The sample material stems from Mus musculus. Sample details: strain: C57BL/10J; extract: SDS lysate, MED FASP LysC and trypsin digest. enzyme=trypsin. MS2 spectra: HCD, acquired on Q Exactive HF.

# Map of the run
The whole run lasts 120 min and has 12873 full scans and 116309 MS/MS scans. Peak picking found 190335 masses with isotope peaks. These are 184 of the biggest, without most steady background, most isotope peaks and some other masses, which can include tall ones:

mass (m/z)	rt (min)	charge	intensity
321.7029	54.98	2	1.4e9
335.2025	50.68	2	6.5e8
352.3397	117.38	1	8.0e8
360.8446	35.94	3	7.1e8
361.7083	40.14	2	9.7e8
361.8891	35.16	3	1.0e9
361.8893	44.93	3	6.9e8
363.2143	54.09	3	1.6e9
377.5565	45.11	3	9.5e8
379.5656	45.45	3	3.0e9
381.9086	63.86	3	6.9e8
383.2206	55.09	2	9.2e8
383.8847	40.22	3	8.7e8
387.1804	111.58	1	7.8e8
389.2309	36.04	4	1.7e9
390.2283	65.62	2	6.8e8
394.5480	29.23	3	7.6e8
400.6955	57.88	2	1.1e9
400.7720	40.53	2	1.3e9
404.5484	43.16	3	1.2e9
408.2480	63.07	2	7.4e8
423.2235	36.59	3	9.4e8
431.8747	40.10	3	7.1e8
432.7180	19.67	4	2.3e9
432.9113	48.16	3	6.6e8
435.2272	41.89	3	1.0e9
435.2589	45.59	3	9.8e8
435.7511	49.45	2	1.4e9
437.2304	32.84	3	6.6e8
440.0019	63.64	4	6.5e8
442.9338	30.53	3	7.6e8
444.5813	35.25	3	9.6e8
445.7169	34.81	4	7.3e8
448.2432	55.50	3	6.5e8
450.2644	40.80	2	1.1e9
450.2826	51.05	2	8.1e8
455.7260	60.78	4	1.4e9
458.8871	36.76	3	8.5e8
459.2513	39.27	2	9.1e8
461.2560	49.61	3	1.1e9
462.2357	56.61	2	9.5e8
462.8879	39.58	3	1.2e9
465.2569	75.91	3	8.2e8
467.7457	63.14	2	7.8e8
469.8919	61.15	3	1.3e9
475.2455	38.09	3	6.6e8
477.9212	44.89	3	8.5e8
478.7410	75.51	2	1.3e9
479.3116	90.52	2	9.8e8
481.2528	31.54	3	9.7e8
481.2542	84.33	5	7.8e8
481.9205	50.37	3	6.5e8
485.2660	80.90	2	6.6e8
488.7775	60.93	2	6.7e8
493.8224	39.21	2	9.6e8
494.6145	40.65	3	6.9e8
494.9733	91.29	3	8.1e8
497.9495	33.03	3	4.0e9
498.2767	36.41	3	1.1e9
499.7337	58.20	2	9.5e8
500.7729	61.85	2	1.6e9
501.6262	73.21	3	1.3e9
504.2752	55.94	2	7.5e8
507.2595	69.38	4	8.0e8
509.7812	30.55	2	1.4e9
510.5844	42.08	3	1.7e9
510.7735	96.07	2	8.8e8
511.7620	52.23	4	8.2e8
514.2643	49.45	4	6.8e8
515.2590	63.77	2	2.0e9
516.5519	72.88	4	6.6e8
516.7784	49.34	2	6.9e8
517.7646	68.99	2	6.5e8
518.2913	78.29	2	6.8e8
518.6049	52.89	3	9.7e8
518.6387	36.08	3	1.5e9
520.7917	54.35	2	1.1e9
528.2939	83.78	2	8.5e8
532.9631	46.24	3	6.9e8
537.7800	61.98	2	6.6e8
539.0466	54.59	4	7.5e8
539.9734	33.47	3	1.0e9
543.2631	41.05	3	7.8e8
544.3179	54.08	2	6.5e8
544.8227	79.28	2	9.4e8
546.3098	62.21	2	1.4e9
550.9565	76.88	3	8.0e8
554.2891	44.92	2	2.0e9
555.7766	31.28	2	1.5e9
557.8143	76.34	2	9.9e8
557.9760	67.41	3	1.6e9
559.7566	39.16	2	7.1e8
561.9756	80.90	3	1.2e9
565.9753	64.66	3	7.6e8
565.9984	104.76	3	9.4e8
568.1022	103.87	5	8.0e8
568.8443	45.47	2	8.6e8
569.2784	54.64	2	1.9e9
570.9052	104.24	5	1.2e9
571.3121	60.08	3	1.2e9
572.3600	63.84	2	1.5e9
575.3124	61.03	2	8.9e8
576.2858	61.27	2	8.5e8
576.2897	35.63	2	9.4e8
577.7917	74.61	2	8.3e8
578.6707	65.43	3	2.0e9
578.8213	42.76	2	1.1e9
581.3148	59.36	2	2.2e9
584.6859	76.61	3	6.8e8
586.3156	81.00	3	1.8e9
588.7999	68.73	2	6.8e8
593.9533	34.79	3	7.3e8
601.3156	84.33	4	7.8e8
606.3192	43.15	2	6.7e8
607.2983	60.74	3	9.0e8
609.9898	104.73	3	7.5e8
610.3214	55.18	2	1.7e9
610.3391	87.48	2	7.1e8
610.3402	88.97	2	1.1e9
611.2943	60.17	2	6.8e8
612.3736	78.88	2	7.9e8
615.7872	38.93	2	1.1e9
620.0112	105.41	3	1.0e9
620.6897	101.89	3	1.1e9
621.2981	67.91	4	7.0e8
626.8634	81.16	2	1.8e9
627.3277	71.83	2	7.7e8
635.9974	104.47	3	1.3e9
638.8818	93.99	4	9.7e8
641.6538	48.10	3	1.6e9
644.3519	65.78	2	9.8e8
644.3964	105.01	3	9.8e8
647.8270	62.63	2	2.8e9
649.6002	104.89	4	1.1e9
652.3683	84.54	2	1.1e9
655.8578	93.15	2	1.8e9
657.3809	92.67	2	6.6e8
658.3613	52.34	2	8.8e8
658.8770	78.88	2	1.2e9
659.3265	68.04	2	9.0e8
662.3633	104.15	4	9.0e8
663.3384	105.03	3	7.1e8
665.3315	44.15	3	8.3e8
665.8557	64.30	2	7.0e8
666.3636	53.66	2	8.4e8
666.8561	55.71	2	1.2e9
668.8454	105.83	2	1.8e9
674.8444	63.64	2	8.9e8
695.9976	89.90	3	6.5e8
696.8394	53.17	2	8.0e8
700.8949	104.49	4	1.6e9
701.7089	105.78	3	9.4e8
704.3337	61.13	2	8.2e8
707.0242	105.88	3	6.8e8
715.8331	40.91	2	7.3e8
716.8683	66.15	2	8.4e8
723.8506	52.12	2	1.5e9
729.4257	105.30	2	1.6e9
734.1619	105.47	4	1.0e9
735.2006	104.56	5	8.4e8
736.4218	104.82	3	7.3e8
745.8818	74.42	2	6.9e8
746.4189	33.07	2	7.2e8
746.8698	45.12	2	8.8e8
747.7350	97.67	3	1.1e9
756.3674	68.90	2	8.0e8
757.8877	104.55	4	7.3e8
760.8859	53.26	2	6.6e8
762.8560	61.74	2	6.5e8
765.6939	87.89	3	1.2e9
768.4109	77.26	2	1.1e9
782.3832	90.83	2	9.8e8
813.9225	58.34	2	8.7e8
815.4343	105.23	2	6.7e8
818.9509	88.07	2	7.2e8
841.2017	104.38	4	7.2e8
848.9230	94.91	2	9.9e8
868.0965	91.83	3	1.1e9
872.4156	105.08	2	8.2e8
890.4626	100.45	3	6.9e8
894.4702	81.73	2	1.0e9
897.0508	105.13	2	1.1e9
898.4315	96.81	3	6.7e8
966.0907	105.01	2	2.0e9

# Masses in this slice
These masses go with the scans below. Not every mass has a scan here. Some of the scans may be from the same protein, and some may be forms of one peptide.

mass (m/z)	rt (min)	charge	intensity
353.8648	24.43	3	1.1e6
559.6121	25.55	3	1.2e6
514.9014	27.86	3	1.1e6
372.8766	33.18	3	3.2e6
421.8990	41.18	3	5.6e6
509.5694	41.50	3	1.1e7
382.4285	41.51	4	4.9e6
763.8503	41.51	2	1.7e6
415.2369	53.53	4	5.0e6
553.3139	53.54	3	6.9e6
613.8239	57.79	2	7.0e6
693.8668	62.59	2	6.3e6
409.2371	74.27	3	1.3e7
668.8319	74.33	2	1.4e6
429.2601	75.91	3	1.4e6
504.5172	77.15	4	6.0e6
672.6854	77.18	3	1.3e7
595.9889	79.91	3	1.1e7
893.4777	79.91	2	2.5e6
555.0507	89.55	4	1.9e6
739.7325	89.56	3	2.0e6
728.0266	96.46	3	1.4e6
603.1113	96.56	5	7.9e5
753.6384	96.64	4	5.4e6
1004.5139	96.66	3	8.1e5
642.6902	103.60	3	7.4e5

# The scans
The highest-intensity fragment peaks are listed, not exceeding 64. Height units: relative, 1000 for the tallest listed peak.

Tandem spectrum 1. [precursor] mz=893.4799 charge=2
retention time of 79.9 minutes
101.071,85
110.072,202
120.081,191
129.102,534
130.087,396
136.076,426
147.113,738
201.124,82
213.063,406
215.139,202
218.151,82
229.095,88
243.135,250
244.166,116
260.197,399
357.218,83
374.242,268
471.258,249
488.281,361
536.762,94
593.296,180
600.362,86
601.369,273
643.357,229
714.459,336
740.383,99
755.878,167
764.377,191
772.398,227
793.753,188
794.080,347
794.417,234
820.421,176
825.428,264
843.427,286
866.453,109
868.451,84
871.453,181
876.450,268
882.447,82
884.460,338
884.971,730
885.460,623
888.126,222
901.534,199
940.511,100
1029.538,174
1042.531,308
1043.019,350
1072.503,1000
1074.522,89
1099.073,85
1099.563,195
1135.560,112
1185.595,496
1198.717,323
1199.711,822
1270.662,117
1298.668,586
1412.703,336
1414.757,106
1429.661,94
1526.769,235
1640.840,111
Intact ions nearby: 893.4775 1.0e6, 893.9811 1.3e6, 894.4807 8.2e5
Peaks accounted for: 1072.503 [b10], 147.113 [y1], 884.971 [prec-17^2+], 1298.668 [b12], 129.102 [y1-18], 1185.595 [b11], 260.197 [y2], 130.087 [y1-17], 488.281 [y4], 884.460 [prec-18^2+], 1412.703 [b13], 714.459 [y6], 843.427 [b8], 601.369 [y5], 374.242 [y3], 825.428 [b8-18], 471.258 [y4-17], 1526.769 [b14], 643.357 [b6], 772.398 [b7], 215.139 [int. TL], 593.296 [b11^2+], 820.421 [b15^2+], 536.762 [b10^2+], 229.095 [int. NN], 101.071 [imm Q], 357.218 [y3-17]
Putative IDs:
  GRSTLQEANDILNNLK, confident, 99%

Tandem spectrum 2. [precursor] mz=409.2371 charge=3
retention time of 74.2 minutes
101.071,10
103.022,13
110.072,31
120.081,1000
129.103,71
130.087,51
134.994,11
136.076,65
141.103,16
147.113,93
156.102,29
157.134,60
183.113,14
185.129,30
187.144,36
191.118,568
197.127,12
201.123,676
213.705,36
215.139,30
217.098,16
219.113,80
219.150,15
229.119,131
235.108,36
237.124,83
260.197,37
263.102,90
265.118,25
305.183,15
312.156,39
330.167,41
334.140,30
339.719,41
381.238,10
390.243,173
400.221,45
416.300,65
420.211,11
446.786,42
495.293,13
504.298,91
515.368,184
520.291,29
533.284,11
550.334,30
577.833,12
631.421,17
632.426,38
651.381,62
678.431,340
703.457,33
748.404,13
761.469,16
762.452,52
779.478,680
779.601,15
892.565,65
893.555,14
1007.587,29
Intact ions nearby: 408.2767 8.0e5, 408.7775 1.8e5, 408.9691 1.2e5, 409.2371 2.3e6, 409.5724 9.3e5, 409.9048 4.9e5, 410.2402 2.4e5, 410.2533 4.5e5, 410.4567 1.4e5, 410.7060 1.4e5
Peaks accounted for: 120.081 [imm F], 779.478 [y6], 201.123 [int. DI-28], 191.118 [a2], 678.431 [y5], 515.368 [y4], 390.243 [y6^2+], 229.119 [int. DI], 147.113 [y1], 504.298 [y8^2+], 263.102 [int. FD], 237.124 [int. TY-28], 219.113 [b2], 129.103 [y1-18], 136.076 [imm Y], 416.300 [y3], 892.565 [y7], 762.452 [y6-17], 130.087 [y1-17], 446.786 [y7^2+], 330.167 [int. DIT], 339.719 [y5^2+], 312.156 [int. DIT-18], 260.197 [y2], 187.144 [int. IT-28], 235.108 [int. FD-28], 215.139 [int. IT], 334.140 [b3], 520.291 [int. TYVR], 1007.587 [y8], 265.118 [int. TY], 761.469 [y6-18], 495.293 [y8-18^2+], 197.127 [int. IT-18], 577.833 [y9^2+], 381.238 [y6-18^2+]
Putative IDs:
  AFDITYVRLK, confident, 99%

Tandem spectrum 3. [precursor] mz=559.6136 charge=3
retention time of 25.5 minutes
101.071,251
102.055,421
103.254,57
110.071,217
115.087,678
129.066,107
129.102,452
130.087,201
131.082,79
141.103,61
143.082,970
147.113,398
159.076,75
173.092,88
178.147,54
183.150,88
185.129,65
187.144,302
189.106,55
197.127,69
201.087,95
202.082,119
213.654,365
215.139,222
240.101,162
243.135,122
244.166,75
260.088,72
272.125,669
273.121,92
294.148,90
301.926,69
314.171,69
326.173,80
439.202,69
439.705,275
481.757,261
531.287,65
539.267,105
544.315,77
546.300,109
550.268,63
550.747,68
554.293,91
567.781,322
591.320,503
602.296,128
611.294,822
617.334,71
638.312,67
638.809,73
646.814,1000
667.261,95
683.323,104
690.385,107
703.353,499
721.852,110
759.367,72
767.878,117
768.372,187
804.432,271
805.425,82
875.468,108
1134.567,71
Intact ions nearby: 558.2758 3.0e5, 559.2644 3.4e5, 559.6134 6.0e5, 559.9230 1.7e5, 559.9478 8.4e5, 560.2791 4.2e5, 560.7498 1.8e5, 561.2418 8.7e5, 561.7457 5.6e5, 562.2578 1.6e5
Peaks accounted for: 646.814 [y14^2+], 143.082 [b2], 611.294 [y13^2+], 115.087 [a2], 272.125 [b3], 591.320 [y6], 703.353 [y15^2+], 129.102 [y1-18], 102.055 [imm E], 147.113 [y1], 567.781 [y12^2+], 804.432 [y8], 481.757 [y10^2+], 215.139 [int. EL-28], 130.087 [y1-17], 602.296 [y13-18^2+], 243.135 [int. EL], 767.878 [y16^2+], 875.468 [y9], 690.385 [y7], 539.267 [y11^2+], 201.087 [int. AE], 273.121 [int. SAN], 173.092 [int. AE-28], 131.082 [y3^2+], 159.076 [int. AS], 260.088 [int. SGD], 759.367 [y16-17^2+], 314.171 [int. AEL], 185.129 [int. LA]
Putative IDs:
  AAELASGDSANVSSRGGK, confident, 99%

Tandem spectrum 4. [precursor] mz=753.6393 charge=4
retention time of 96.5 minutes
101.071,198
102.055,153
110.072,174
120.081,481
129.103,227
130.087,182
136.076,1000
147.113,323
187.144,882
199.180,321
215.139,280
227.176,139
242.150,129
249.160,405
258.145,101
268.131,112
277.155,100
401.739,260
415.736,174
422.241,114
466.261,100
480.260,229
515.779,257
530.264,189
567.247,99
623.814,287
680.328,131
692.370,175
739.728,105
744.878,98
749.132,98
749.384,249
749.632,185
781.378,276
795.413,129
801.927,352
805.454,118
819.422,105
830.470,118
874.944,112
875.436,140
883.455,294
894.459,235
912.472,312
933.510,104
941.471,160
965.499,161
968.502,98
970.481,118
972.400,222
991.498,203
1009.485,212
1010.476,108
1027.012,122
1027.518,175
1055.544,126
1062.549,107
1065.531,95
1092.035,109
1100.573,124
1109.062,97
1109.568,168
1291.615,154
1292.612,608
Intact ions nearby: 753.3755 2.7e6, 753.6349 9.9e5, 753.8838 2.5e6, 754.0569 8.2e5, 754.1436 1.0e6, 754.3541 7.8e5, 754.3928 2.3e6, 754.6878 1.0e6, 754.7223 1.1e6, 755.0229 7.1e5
Peaks accounted for: 136.076 [imm Y], 120.081 [imm F], 249.160 [a2], 801.927 [y13^2+], 147.113 [y1], 912.472 [y22^3+], 883.455 [y14^2+], 623.814 [b10^2+], 515.779 [b8^2+], 749.384 [prec-17^4+], 480.260 [b7^2+], 129.103 [y1-18], 991.498 [y16^2+], 101.071 [imm Q], 749.632 [prec-17^4+ iso1], 130.087 [y1-17], 1027.518 [y17^2+ iso1], 415.736 [b6^2+], 110.072 [imm H], 1109.568 [b18^2+ iso1], 102.055 [imm E], 795.413 [y6], 1027.012 [y17^2+], 830.470 [b6], 422.241 [y3], 874.944 [y14-17^2+], 258.145 [y2-17], 277.155 [b2], 749.132 [prec-18^4+], 744.878 [b12-18^2+], 1109.062 [b18^2+]
Putative IDs:
  YIFRLHEATDYPWRPALSPFEFQK, fairly confident, 90%
Another precursor seems to contribute: IIPSTPFPQEGQALTLTCESK/3 at m/z 754.06, with 227.176 [b2], 567.247 [y5], 680.328 [y6], 781.378 [y7], 894.459 [y8], 965.499 [y9]

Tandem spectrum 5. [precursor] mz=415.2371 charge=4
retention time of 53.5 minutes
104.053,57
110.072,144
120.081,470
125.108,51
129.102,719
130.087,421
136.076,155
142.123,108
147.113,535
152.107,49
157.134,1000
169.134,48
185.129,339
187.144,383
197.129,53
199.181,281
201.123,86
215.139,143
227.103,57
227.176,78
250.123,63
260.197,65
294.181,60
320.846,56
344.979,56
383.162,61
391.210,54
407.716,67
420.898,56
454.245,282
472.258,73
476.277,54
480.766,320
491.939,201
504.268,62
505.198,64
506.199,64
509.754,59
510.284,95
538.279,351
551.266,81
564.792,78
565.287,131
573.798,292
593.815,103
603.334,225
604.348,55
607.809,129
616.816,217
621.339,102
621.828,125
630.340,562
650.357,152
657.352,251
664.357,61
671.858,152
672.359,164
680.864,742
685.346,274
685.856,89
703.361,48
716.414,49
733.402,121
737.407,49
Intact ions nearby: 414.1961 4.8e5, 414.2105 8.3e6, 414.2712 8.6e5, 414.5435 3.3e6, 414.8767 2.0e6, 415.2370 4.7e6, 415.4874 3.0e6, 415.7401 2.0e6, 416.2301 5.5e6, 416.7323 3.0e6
Peaks accounted for: 157.134 [a2], 680.864 [y12^2+], 129.102 [y1-18], 630.340 [y11^2+], 147.113 [y1], 130.087 [y1-17], 187.144 [int. LT-28], 538.279 [y9^2+], 185.129 [b2], 480.766 [y8^2+], 573.798 [y10^2+], 454.245 [y12^3+], 199.181 [int. LL-28], 491.939 [y13^3+], 672.359 [y12-18^2+ iso1], 671.858 [y12-18^2+], 215.139 [int. LT], 565.287 [y10-17^2+], 621.828 [y11-17^2+], 621.339 [y11-18^2+], 201.123 [int. SL], 564.792 [y10-18^2+], 227.176 [int. LL], 260.197 [y2], 320.846 [y8^3+], 476.277 [y4], 197.129 [int. LT-18], 737.407 [y13^2+]
Putative IDs:
  ALLTLADGRRDESLK, confident, 99%

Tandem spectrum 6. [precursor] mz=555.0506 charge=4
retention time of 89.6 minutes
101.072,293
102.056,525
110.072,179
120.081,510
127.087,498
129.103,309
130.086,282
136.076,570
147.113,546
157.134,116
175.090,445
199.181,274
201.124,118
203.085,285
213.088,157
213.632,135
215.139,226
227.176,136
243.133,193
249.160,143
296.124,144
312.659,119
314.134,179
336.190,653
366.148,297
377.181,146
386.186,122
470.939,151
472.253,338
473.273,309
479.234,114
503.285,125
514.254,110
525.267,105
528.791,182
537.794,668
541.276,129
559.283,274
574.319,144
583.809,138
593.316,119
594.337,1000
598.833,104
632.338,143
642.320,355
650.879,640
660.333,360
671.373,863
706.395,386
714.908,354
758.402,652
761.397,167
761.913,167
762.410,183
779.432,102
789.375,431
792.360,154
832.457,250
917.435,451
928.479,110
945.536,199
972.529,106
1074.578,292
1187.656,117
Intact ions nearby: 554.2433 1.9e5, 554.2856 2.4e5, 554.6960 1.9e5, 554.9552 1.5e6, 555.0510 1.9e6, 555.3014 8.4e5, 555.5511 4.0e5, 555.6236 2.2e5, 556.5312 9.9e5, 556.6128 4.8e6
Peaks accounted for: 594.337 [y10^2+], 537.794 [y9^2+], 650.879 [y11^2+], 147.113 [y1], 102.056 [imm E], 917.435 [b8], 789.375 [b7], 706.395 [y12-17^2+], 660.333 [b6], 642.320 [b6-18], 714.908 [y12^2+], 472.253 [b4], 129.103 [y1-18], 473.273 [y8^2+], 101.072 [imm Q], 1074.578 [y9], 130.086 [y1-17], 199.181 [int. LI-28], 559.283 [b5], 832.457 [y7], 215.139 [int. IE-28], 945.536 [y8], 243.133 [int. IE], 528.791 [y9-18^2+], 632.338 [a6], 227.176 [int. LI], 541.276 [b5-18], 386.186 [b7-18^2+], 1187.656 [y10], 779.432 [y13^2+]
Putative IDs:
  SRVESTEQLIEIASRELEK, confident, 99%
Another precursor seems to contribute: AMYLPDTLSPADQLK/3 at m/z 554.95, with 203.085 [b2], 366.148 [b3], 479.234 [b4], 503.285 [y4], 574.319 [y5], 671.373 [y6], 758.402 [y7], 792.360 [b7]

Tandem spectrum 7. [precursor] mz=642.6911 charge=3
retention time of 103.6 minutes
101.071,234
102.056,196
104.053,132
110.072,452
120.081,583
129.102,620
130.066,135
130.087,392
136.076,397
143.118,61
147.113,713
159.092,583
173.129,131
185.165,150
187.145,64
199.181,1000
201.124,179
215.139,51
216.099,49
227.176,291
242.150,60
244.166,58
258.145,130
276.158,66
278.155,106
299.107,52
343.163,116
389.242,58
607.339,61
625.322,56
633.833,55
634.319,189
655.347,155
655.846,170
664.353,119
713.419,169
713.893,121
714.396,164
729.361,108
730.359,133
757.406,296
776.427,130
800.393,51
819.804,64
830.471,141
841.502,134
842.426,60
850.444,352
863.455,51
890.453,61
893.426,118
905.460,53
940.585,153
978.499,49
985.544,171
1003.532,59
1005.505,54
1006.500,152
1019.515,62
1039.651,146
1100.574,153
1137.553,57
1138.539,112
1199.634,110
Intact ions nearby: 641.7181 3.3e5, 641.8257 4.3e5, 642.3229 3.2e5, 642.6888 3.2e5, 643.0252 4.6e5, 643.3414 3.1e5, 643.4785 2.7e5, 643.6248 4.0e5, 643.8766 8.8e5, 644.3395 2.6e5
Peaks accounted for: 199.181 [a2], 147.113 [y1], 129.102 [y1-18], 120.081 [imm F], 159.092 [imm W], 110.072 [imm H], 130.087 [y1-17], 850.444 [y14^2+], 757.406 [y13^2+], 227.176 [b2], 101.071 [imm Q], 102.056 [imm E], 985.544 [y8], 655.846 [y11-17^2+], 714.396 [y12^2+ iso1], 655.347 [y11-18^2+], 1100.574 [y9], 830.471 [y7-18], 130.066 [y2-17^2+], 258.145 [y2-18], 713.893 [y12^2+], 664.353 [y11^2+], 343.163 [int. QVD], 1199.634 [y10], 276.158 [y2], 607.339 [y5], 242.150 [int. QL], 389.242 [y3]
Putative IDs:
  LLWSVQVDHQLFALEK, confident, 99%

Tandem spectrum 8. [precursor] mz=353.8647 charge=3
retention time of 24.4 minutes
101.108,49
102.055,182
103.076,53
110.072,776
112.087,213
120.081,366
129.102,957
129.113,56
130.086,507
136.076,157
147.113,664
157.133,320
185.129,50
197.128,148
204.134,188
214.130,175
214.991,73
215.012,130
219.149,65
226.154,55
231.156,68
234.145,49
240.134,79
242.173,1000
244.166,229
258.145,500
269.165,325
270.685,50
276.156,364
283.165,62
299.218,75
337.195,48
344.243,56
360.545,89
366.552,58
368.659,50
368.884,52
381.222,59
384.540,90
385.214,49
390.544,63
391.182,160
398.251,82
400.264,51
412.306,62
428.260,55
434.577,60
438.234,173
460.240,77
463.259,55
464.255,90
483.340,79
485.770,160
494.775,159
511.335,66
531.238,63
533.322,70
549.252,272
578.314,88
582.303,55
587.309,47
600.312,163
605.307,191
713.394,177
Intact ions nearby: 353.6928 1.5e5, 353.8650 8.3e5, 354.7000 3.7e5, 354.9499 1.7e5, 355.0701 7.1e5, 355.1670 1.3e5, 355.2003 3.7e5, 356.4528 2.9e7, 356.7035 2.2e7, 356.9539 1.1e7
Peaks accounted for: 129.102 [y1-18], 147.113 [y1], 130.086 [y1-17], 258.145 [y2-18], 276.156 [y2], 157.133 [a2], 549.252 [y5], 112.087 [imm R-17], 102.055 [imm E], 438.234 [y8^2+], 391.182 [y3], 485.770 [y9-18^2+], 494.775 [y9^2+], 398.251 [b4], 483.340 [a5], 511.335 [b5], 531.238 [y5-18], 381.222 [b4-17], 129.113 [imm R], 185.129 [b2], 101.108 [imm K]
Putative IDs:
  AIRGLGTDEK, confident, 99%

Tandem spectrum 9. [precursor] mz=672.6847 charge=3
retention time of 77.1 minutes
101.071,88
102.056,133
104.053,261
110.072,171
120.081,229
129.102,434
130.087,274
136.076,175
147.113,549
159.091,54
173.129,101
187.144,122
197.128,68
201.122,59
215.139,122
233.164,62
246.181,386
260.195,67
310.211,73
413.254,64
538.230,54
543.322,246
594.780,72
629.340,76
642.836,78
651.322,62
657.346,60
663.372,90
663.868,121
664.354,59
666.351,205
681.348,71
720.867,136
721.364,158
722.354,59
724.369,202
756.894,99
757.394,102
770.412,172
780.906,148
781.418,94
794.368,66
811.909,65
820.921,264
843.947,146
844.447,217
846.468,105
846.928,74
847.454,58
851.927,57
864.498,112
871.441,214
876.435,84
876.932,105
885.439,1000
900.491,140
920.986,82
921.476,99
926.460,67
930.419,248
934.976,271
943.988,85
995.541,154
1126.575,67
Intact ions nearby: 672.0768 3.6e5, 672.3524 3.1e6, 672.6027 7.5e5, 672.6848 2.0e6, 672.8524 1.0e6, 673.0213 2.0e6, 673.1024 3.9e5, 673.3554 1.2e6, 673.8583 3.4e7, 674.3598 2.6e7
Peaks accounted for: 885.439 [b15^2+], 147.113 [y1], 129.102 [y1-18], 246.181 [y2], 130.087 [y1-17], 934.976 [b16^2+], 820.921 [b14^2+], 930.419 [b8], 543.322 [y9^2+], 666.351 [prec-18^3+], 721.364 [b12^2+], 102.056 [a1], 876.932 [b15-17^2+], 757.394 [b13^2+ iso1], 173.129 [int. VT-28], 756.894 [b13^2+], 101.071 [imm Q], 876.435 [b15-18^2+], 629.340 [y16^3+], 926.460 [b16-17^2+], 811.909 [b14-18^2+], 201.122 [int. VT]
Putative IDs:
  EAEREVTDLLREAQEVK selected as M+1, fairly confident, 85%
  something unlisted, doubtful, 15%

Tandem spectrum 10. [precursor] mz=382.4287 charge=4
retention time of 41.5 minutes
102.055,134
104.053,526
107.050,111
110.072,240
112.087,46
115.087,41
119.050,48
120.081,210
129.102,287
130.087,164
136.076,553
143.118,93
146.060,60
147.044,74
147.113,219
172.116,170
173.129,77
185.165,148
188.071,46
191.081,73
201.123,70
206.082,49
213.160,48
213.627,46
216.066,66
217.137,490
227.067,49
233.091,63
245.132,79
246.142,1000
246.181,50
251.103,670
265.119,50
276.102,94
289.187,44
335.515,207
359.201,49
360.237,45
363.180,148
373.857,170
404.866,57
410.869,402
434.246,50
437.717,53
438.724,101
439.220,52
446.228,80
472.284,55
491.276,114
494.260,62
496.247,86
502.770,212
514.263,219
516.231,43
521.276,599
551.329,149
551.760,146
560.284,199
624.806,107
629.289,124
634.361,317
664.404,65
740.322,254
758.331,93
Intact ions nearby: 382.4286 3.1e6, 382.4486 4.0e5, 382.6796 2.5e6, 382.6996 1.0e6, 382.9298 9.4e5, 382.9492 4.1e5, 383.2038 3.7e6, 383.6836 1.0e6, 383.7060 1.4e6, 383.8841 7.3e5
Peaks accounted for: 246.142 [y4^2+], 251.103 [a2], 136.076 [imm Y], 104.053 [imm M], 129.102 [y1-18], 514.263 [int. EDLR], 147.113 [y1], 502.770 [y8^2+], 335.515 [y8^3+], 560.284 [y9^2+], 373.857 [y9^3+], 130.087 [y1-17], 102.055 [imm E], 491.276 [y4], 624.806 [y10^2+], 446.228 [y7^2+], 494.260 [y8-17^2+], 437.717 [y7-17^2+], 112.087 [imm R-17], 360.237 [y3]
Putative IDs:
  DYEDLREDMRGK, confident, 99%

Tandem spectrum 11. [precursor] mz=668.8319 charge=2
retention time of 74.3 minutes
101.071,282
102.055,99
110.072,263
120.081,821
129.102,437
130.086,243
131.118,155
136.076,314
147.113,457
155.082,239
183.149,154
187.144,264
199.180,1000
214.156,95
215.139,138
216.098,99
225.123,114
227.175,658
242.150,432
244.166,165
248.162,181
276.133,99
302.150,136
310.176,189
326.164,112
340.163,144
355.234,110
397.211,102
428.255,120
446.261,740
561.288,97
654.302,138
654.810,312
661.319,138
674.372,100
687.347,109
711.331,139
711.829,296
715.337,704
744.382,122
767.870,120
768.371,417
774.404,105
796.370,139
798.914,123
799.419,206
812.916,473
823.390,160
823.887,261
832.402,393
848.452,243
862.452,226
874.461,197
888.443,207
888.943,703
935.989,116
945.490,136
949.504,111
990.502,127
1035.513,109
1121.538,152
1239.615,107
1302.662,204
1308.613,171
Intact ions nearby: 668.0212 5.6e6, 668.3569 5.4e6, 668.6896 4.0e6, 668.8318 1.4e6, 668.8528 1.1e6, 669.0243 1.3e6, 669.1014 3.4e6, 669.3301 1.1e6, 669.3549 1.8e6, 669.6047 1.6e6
Peaks accounted for: 120.081 [imm F], 147.113 [y1], 129.102 [y1-18], 130.086 [y1-17], 155.082 [b2], 888.443 [y8], 244.166 [y2], 661.319 [y6], 302.150 [b3], 1035.513 [y9], 1239.615 [y11], 774.404 [y7], 102.055 [imm E]
Putative IDs:
  PGFFNLESSNPK, confident, 99%

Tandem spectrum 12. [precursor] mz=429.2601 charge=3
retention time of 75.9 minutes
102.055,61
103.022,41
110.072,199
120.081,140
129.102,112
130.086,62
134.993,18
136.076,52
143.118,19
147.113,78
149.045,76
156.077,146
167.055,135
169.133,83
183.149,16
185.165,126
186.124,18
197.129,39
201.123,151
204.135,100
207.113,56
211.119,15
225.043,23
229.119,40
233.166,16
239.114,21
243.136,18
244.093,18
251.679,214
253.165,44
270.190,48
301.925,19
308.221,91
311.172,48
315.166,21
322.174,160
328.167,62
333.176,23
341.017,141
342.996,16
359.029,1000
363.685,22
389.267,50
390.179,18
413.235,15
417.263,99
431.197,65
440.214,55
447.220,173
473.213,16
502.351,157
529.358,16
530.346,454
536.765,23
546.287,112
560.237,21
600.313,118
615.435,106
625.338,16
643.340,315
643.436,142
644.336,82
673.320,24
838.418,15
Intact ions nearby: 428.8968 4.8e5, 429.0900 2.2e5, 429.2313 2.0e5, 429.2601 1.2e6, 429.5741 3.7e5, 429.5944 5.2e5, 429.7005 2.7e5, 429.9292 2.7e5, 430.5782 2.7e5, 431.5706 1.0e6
Peaks accounted for: 530.346 [b4], 643.340 [y6], 447.220 [y4], 322.174 [y6^2+], 502.351 [a4], 643.436 [b5], 120.081 [imm F], 129.102 [y1-18], 546.287 [y5], 615.435 [a5], 204.135 [y2], 417.263 [b3], 147.113 [y1], 130.086 [y1-17], 102.055 [imm E], 440.214 [int. PVNE], 389.267 [a3], 270.190 [b2], 311.172 [int. PVN], 253.165 [b2-17], 333.176 [y3], 315.166 [y3-18], 186.124 [y2-18], 625.338 [y6-18]
Putative IDs:
  LRFILPVNEGK, confident, 99%

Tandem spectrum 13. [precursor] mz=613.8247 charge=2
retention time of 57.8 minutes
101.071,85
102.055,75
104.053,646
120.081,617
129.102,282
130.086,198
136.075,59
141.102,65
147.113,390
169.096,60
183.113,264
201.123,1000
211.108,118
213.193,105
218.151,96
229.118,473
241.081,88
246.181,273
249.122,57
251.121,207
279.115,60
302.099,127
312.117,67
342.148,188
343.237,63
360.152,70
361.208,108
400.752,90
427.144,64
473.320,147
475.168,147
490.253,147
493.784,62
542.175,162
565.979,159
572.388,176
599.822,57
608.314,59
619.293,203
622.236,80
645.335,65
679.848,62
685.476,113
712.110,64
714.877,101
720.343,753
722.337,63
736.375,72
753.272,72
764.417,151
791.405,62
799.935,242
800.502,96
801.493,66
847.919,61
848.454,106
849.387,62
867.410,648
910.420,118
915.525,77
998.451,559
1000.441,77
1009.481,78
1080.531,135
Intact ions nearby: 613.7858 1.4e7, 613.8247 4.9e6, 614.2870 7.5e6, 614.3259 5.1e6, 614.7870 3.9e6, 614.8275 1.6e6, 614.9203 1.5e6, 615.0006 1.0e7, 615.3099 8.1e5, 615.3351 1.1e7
Peaks accounted for: 201.123 [y2-17], 147.113 [y1], 129.102 [y1-18], 130.086 [y1-17], 572.388 [y5], 542.175 [b5], 473.320 [y4], 1080.531 [b10], 302.099 [int. ADD], 910.420 [b8], 685.476 [y6], 218.151 [y2], 800.502 [y7], 400.752 [y7^2+], 241.081 [b2], 101.071 [imm Q], 1009.481 [b9], 915.525 [y8], 102.055 [imm E], 312.117 [b3], 427.144 [b4], 343.237 [y6^2+], 493.784 [y9^2+]
Putative IDs:
  (-17.03)-QEADDIVRVAK, confident, 99%
Another precursor seems to contribute: EVMFTEEDVK/2 at m/z 613.79, with 229.118 [b2], 246.181 [y2], 361.208 [y3], 490.253 [y4], 619.293 [y5], 720.343 [y6], 867.410 [y7], 998.451 [y8]

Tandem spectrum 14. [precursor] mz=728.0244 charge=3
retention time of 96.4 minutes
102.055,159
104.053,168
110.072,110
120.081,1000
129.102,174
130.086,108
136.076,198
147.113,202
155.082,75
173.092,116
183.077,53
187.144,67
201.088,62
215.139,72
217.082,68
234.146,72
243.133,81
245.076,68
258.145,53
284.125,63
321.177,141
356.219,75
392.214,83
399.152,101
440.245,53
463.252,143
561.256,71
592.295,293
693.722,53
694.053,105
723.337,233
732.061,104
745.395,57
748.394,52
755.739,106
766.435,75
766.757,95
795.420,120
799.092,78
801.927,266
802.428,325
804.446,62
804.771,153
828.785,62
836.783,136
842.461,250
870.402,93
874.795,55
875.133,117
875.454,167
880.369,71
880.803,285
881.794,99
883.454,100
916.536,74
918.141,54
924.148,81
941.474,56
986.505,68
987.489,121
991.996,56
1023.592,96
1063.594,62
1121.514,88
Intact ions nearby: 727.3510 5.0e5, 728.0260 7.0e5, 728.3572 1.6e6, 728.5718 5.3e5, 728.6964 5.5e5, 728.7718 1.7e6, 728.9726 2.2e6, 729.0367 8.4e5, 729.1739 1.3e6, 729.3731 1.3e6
Compared with scan 4, this peptide measures about 829.48 Da lighter. Recurring here: that scan's y1, y13^2+ and y14^2+.
Peaks accounted for: 120.081 [imm F], 802.428 [y13^2+ iso1], 801.927 [y13^2+], 147.113 [y1], 136.076 [imm Y], 129.102 [y1-18], 102.055 [a1], 173.092 [a2], 130.086 [y1-17], 399.152 [b4-18], 883.454 [y14^2+], 284.125 [b3-18], 201.088 [b2], 183.077 [b2-18], 258.145 [y2-17]
Putative IDs:
  EATDYPWRPALSPFEFQK, tentative, 60%
  something unlisted, tentative, 40%

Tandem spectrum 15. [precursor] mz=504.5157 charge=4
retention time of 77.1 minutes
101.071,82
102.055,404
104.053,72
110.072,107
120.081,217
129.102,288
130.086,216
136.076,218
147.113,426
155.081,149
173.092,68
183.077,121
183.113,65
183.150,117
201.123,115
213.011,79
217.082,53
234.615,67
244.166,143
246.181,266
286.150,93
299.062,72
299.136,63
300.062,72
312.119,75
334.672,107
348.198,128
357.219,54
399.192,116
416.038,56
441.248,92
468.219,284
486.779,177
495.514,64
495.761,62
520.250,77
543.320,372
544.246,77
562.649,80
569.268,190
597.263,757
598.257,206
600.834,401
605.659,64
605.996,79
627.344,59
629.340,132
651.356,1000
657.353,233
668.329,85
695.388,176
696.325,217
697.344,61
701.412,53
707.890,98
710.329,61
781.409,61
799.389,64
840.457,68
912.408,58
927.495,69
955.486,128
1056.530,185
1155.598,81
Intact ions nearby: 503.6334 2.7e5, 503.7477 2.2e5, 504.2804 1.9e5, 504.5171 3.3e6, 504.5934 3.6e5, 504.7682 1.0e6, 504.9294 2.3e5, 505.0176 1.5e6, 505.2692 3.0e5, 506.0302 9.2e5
Peaks accounted for: 651.356 [y11^2+], 597.263 [b5-18], 147.113 [y1], 102.055 [a1], 600.834 [y10^2+], 543.320 [y9^2+], 129.102 [y1-18], 468.219 [b4-18], 246.181 [y2], 696.325 [b6-18], 130.086 [y1-17], 486.779 [y8^2+], 629.340 [y16^3+], 183.077 [b2-18], 399.192 [b7-18^2+], 201.123 [int. VT], 286.150 [int. ER], 101.071 [imm Q], 562.649 [y14^3+], 605.996 [y15^3+ iso1], 312.119 [b3-18], 173.092 [a2], 234.615 [b4-18^2+], 183.113 [int. VT-18], 605.659 [y15^3+], 299.136 [b5-18^2+], 912.408 [b8-18], 217.082 [int. TD]
Putative IDs:
  EAEREVTDLLREAQEVK, confident, 99%

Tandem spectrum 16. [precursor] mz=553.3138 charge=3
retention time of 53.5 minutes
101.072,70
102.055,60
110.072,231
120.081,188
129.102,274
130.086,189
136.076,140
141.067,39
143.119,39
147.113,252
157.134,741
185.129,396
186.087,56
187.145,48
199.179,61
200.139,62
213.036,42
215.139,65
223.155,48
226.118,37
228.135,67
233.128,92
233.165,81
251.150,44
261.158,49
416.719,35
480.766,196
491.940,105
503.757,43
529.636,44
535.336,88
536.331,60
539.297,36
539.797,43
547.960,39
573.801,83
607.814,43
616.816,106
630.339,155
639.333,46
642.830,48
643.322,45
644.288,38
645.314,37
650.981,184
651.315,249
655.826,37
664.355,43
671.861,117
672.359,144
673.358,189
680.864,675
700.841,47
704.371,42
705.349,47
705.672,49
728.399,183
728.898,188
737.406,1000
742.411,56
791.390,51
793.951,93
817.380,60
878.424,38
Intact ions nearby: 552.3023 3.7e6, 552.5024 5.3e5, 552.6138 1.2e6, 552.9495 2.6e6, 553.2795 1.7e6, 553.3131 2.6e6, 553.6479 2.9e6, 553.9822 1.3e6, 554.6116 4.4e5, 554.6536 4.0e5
The same neutral mass as scan 5, in a different charge state and at about the same time. Shared peaks include scan 5's b2, y1, y8^2+, y10^2+, y11^2+, y12^2+, y13^2+ and y13^3+.
Peaks accounted for: 737.406 [y13^2+], 157.134 [a2], 680.864 [y12^2+], 185.129 [b2], 129.102 [y1-18], 147.113 [y1], 480.766 [y8^2+], 130.086 [y1-17], 728.898 [y13-17^2+], 728.399 [y13-18^2+], 630.339 [y11^2+], 672.359 [y12-18^2+ iso1], 671.861 [y12-18^2+], 491.940 [y13^3+], 793.951 [y14^2+], 573.801 [y10^2+], 215.139 [int. LT], 102.055 [imm E], 187.145 [int. LT-28], 529.636 [y14^3+]
Putative IDs:
  ALLTLADGRRDESLK, confident, 99%

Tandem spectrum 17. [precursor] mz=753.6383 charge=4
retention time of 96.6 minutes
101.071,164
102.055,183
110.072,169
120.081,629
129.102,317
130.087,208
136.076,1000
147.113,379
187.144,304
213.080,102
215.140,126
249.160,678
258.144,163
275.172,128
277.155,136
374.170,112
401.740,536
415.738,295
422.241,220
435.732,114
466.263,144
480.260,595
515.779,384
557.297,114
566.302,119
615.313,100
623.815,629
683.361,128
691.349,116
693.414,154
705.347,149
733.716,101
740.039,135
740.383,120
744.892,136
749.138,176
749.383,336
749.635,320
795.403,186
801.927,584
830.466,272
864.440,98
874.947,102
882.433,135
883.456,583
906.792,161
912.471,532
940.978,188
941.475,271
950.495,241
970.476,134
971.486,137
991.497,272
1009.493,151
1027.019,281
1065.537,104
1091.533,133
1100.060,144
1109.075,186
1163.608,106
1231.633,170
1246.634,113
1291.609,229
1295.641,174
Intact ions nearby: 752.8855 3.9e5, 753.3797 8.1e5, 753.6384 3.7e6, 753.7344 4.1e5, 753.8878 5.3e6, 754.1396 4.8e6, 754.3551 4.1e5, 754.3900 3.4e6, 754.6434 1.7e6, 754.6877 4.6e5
The same precursor as scan 4 and at about the same time. Recurring here: scan 4's y1, y3, y6, y13^2+, y14^2+, y16^2+, y17^2+ and y22^3+.
Peaks accounted for: 136.076 [imm Y], 249.160 [a2], 120.081 [imm F], 623.815 [b10^2+], 480.260 [b7^2+], 801.927 [y13^2+], 883.456 [y14^2+], 912.471 [y22^3+], 515.779 [b8^2+], 147.113 [y1], 749.383 [prec-17^4+], 749.635 [prec-17^4+ iso1], 129.102 [y1-18], 415.738 [b6^2+], 1027.019 [y17^2+], 830.466 [b6], 991.497 [y16^2+], 941.475 [y15^2+ iso1], 422.241 [y3], 130.087 [y1-17], 940.978 [y15^2+], 795.403 [y6], 1109.075 [b18^2+], 102.055 [imm E], 749.138 [prec-18^4+], 1295.641 [b21^2+], 110.072 [imm H], 101.071 [imm Q], 258.144 [y2-17], 693.414 [b5], 705.347 [b11^2+], 1100.060 [b18-18^2+], 277.155 [b2], 744.892 [y12-17^2+], 882.433 [y7], 1091.533 [y18^2+], 275.172 [y2], 566.302 [b9^2+], 557.297 [b9-18^2+], 1246.634 [b10], 374.170 [int. PFE], 1163.608 [y10], 1065.537 [b17^2+], 874.947 [y14-17^2+], 615.313 [b10-17^2+], 864.440 [y7-18]
Putative IDs:
  YIFRLHEATDYPWRPALSPFEFQK, confident, 99%

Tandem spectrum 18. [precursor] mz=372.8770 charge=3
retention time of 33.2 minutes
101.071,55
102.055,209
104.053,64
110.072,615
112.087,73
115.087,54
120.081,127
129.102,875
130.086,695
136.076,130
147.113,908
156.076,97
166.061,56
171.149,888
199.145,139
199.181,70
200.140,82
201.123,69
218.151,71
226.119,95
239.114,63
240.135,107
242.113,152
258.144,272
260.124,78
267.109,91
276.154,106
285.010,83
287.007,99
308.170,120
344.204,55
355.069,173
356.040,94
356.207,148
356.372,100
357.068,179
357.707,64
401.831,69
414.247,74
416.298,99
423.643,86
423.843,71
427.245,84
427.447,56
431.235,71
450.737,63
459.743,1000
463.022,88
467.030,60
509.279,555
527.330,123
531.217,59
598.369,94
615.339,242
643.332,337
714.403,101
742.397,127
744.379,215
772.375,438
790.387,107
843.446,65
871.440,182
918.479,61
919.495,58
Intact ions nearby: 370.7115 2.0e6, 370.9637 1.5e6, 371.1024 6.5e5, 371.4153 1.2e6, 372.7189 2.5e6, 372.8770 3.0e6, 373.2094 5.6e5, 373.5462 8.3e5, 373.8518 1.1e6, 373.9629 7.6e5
Peaks accounted for: 459.743 [y8^2+], 147.113 [y1], 171.149 [a2], 129.102 [y1-18], 130.086 [y1-17], 509.279 [y9^2+], 258.144 [y2-18], 102.055 [imm E], 199.145 [b2], 742.397 [b7], 276.154 [y2], 714.403 [a7], 112.087 [imm R-17], 431.235 [y7^2+], 843.446 [y7-18], 450.737 [y8-18^2+], 918.479 [y8]
Putative IDs:
  VVGWRSGVEK, confident, 99%

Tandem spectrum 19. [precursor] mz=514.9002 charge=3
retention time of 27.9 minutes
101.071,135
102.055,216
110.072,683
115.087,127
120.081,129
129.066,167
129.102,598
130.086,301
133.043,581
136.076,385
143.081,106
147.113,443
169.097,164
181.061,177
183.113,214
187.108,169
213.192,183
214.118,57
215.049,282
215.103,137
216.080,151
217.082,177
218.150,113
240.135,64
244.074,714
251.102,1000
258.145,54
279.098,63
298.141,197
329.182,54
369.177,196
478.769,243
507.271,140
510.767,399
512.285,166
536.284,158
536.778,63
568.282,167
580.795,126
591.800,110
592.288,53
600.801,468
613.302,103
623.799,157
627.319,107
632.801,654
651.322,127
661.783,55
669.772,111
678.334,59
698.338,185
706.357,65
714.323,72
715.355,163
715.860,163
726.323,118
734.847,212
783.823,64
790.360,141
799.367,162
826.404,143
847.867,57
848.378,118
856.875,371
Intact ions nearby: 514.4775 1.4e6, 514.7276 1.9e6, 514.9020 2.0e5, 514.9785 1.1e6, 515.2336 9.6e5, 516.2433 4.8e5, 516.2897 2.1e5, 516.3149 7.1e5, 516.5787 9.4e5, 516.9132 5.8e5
Relative to scan 10, the neutral mass is about 15.99 Da heavier. Shared peaks include that scan's y1. Shifted by that mass, divided by the ion's charge: scan 10's y4 to 507.271, y8^2+ to 510.767, y9^2+ to 568.282, y10^2+ to 632.801.
Peaks accounted for: 251.102 [a2], 632.801 [y10^2+], 129.102 [y1-18], 600.801 [y10-64^2+], 147.113 [y1], 510.767 [y8^2+], 136.076 [imm Y], 130.086 [y1-17], 478.769 [y8-64^2+], 102.055 [imm E], 187.108 [y2-17], 568.282 [y9^2+], 536.284 [y9-64^2+], 623.799 [y10-18^2+], 507.271 [y4], 279.098 [b2]
Putative IDs:
  DYEDLREDM(+15.99)RGK, confident, 99%

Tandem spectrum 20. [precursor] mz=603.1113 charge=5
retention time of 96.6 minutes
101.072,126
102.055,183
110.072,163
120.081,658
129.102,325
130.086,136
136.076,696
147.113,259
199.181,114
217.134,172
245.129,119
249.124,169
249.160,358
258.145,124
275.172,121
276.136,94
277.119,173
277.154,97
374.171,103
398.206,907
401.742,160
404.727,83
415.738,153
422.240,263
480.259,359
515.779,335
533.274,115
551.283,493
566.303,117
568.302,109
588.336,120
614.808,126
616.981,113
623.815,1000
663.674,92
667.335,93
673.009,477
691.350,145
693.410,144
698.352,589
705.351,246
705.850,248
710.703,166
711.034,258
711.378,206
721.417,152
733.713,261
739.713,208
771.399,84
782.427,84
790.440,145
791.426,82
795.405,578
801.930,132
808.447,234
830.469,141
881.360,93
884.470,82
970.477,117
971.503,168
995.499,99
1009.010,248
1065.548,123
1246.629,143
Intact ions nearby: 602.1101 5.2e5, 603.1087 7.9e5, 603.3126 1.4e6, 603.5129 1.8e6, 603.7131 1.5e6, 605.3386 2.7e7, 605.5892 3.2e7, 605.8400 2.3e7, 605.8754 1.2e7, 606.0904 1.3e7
Same neutral mass as scan 17, at another charge and at about the same time. The peaks in common include that scan's b10^2+, b11^2+, b17^2+, y1, y2, y3, y6 and y13^2+.
Peaks accounted for: 623.815 [b10^2+], 398.206 [y6^2+], 136.076 [imm Y], 120.081 [imm F], 698.352 [y5], 795.405 [y6], 551.283 [y4], 673.009 [b16^3+], 480.259 [b7^2+], 249.160 [a2], 515.779 [b8^2+], 129.102 [y1-18], 422.240 [y3], 147.113 [y1], 711.034 [b17^3+ iso1], 1009.010 [b16^2+], 705.850 [b11^2+ iso1], 705.351 [b11^2+], 739.713 [b18^3+], 102.055 [imm E], 277.119 [int. FE], 217.134 [int. PF-28], 249.124 [int. FE-28], 710.703 [b17^3+], 110.072 [imm H], 415.738 [b6^2+], 721.417 [int. PWRPAL], 693.410 [b5], 1246.629 [b10], 830.469 [b6], 130.086 [y1-17], 801.930 [y13^2+], 101.072 [imm Q], 614.808 [b10-18^2+], 258.145 [y2-17], 1065.548 [b17^2+], 275.172 [y2], 245.129 [int. PF], 566.303 [b9^2+], 533.274 [y4-18], 616.981 [b14^3+], 374.171 [int. PFE], 277.154 [b2], 276.136 [int. FQ]
Putative IDs:
  YIFRLHEATDYPWRPALSPFEFQK, confident, 99%

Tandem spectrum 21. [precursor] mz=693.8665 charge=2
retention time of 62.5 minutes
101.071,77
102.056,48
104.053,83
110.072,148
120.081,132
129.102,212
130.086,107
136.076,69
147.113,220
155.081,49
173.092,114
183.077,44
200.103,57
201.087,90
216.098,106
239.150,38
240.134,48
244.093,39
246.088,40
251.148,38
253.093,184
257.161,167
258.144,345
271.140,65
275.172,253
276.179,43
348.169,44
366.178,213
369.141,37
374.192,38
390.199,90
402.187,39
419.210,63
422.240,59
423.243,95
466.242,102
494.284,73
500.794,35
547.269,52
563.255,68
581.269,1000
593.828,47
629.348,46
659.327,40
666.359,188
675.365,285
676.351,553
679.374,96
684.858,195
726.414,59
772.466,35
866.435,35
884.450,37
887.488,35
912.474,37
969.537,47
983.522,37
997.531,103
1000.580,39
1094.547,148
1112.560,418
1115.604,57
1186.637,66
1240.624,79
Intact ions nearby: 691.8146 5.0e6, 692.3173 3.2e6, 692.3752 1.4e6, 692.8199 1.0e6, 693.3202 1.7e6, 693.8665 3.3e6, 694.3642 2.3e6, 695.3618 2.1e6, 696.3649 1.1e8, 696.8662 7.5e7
Peaks accounted for: 1112.560 [b10], 258.144 [y2-17], 275.172 [y2], 147.113 [y1], 129.102 [y1-18], 684.858 [prec-18^2+], 257.161 [y2-18], 1094.547 [b10-18], 173.092 [a2], 130.086 [y1-17], 997.531 [b9], 201.087 [b2], 390.199 [y3], 1240.624 [b11], 101.071 [imm Q], 1186.637 [y10], 1115.604 [y9], 102.056 [a1], 593.828 [y10^2+], 969.537 [a9], 629.348 [y11^2+], 183.077 [b2-18], 1000.580 [y8], 884.450 [b8], 369.141 [b4-18], 887.488 [y7], 866.435 [b8-18], 500.794 [y8^2+], 772.466 [y6]
Putative IDs:
  EAADLDRLIDQK, confident, 99%

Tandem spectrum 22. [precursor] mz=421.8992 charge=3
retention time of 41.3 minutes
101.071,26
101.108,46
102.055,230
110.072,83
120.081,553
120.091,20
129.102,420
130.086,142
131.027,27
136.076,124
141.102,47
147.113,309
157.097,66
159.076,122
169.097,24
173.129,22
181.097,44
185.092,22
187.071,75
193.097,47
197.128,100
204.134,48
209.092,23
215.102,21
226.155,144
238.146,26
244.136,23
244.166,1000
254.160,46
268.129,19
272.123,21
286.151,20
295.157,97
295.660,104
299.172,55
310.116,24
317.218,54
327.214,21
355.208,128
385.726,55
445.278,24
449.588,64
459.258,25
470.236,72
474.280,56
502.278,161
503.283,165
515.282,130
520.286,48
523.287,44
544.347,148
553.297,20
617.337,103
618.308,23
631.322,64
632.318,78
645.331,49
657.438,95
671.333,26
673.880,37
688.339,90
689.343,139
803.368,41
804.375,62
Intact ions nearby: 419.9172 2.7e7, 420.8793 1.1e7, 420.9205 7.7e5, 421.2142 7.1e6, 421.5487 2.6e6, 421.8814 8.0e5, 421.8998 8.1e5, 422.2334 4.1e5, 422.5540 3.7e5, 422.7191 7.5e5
Peaks accounted for: 129.102 [y1-18], 147.113 [y1], 130.086 [y1-17], 295.660 [y5^2+], 101.108 [imm K], 238.146 [y4^2+]
Putative IDs:
  TALSTISDNTIK, leaning, 70%
  something unlisted, doubtful, 30%

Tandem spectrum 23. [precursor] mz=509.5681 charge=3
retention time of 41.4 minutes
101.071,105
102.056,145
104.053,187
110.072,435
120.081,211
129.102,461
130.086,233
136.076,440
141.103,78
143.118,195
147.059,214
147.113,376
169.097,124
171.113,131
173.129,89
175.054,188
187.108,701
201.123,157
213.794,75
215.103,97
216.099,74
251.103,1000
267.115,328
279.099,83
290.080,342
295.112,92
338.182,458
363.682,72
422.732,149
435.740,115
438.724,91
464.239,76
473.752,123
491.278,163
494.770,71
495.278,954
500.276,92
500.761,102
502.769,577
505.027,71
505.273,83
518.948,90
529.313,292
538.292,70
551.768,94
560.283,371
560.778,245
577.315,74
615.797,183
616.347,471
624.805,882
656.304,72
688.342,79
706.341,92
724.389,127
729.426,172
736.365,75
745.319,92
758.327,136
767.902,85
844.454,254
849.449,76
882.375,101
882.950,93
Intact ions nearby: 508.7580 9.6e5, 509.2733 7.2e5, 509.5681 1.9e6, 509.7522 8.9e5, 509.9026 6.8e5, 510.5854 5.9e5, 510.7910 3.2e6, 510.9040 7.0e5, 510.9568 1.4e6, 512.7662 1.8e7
Same neutral mass as scan 10, in a different charge state and at about the same time. The peaks in common include that scan's y1, y4, y8^2+, y9^2+ and y10^2+.
Peaks accounted for: 251.103 [a2], 624.805 [y10^2+], 187.108 [y2-17], 502.769 [y8^2+], 129.102 [y1-18], 136.076 [imm Y], 147.113 [y1], 560.283 [y9^2+], 130.086 [y1-17], 104.053 [imm M], 615.797 [y10-18^2+], 491.278 [y4], 102.056 [imm E], 551.768 [y9-17^2+], 706.341 [y11^2+], 279.099 [b2]
Putative IDs:
  DYEDLREDMRGK, confident, 99%

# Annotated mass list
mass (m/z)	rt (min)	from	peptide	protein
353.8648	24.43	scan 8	AIRGLGTDEK	Anxa3
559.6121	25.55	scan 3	AAELASGDSANVSSRGGK	Pik3cb
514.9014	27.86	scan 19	DYEDLREDM(+15.99)RGK	Lamc1
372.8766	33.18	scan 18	VVGWRSGVEK	Sbds
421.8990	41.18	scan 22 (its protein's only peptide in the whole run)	TALSTISDNTIK (uncertain)	Mgat4a, if the peptide is right (rests on one peptide)
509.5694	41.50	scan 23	DYEDLREDMRGK	Lamc1
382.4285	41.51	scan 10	DYEDLREDMRGK	Lamc1
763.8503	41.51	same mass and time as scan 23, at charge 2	DYEDLREDMRGK	Lamc1
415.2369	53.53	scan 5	ALLTLADGRRDESLK	Anxa3
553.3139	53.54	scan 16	ALLTLADGRRDESLK	Anxa3
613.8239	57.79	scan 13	(-17.03)-QEADDIVRVAK	Lamc1
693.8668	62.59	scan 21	EAADLDRLIDQK	Lamc1
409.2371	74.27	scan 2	AFDITYVRLK	Lamc1
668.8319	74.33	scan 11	PGFFNLESSNPK	Lamc1
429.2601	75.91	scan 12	LRFILPVNEGK	Sbds
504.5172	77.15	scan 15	EAEREVTDLLREAQEVK	Lamc1
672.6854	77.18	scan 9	EAEREVTDLLREAQEVK selected as M+1	Lamc1
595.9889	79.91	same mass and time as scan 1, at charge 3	GRSTLQEANDILNNLK	Lamc1
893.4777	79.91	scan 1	GRSTLQEANDILNNLK	Lamc1
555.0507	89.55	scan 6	SRVESTEQLIEIASRELEK	Lamc1
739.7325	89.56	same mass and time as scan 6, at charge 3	SRVESTEQLIEIASRELEK	Lamc1
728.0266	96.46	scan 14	EATDYPWRPALSPFEFQK (uncertain)	Lamc1, if the peptide is right
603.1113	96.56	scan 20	YIFRLHEATDYPWRPALSPFEFQK	Lamc1
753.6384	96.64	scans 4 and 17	YIFRLHEATDYPWRPALSPFEFQK	Lamc1
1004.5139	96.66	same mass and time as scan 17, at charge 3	YIFRLHEATDYPWRPALSPFEFQK	Lamc1
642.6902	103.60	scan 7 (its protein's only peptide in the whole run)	LLWSVQVDHQLFALEK	Itfg2 (rests on one peptide)

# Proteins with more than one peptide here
- Scans 1, 2, 4, 6, 9, 10, 11, 13, 15, 17, 19, 20, 21 and 23: 9 peptides of Laminin subunit gamma-1 (Lamc1, P02468). These scans cover residues 140-149, 477-488, 621-644, 1075-1091, 1134-1152, 1190-1200, 1290-1301, 1304-1315 and 1354-1369 of its 1607 residues. Scan 14 may belong here too.
- Scans 5, 8 and 16: 2 peptides of Annexin A3 (Anxa3, O35639). These scans cover residues 30-39 and 155-169 of its 323 residues.
- Scans 12 and 18: 2 peptides of Ribosome maturation protein SBDS (Sbds, P70122). These scans cover residues 36-45 and 174-184 of its 250 residues.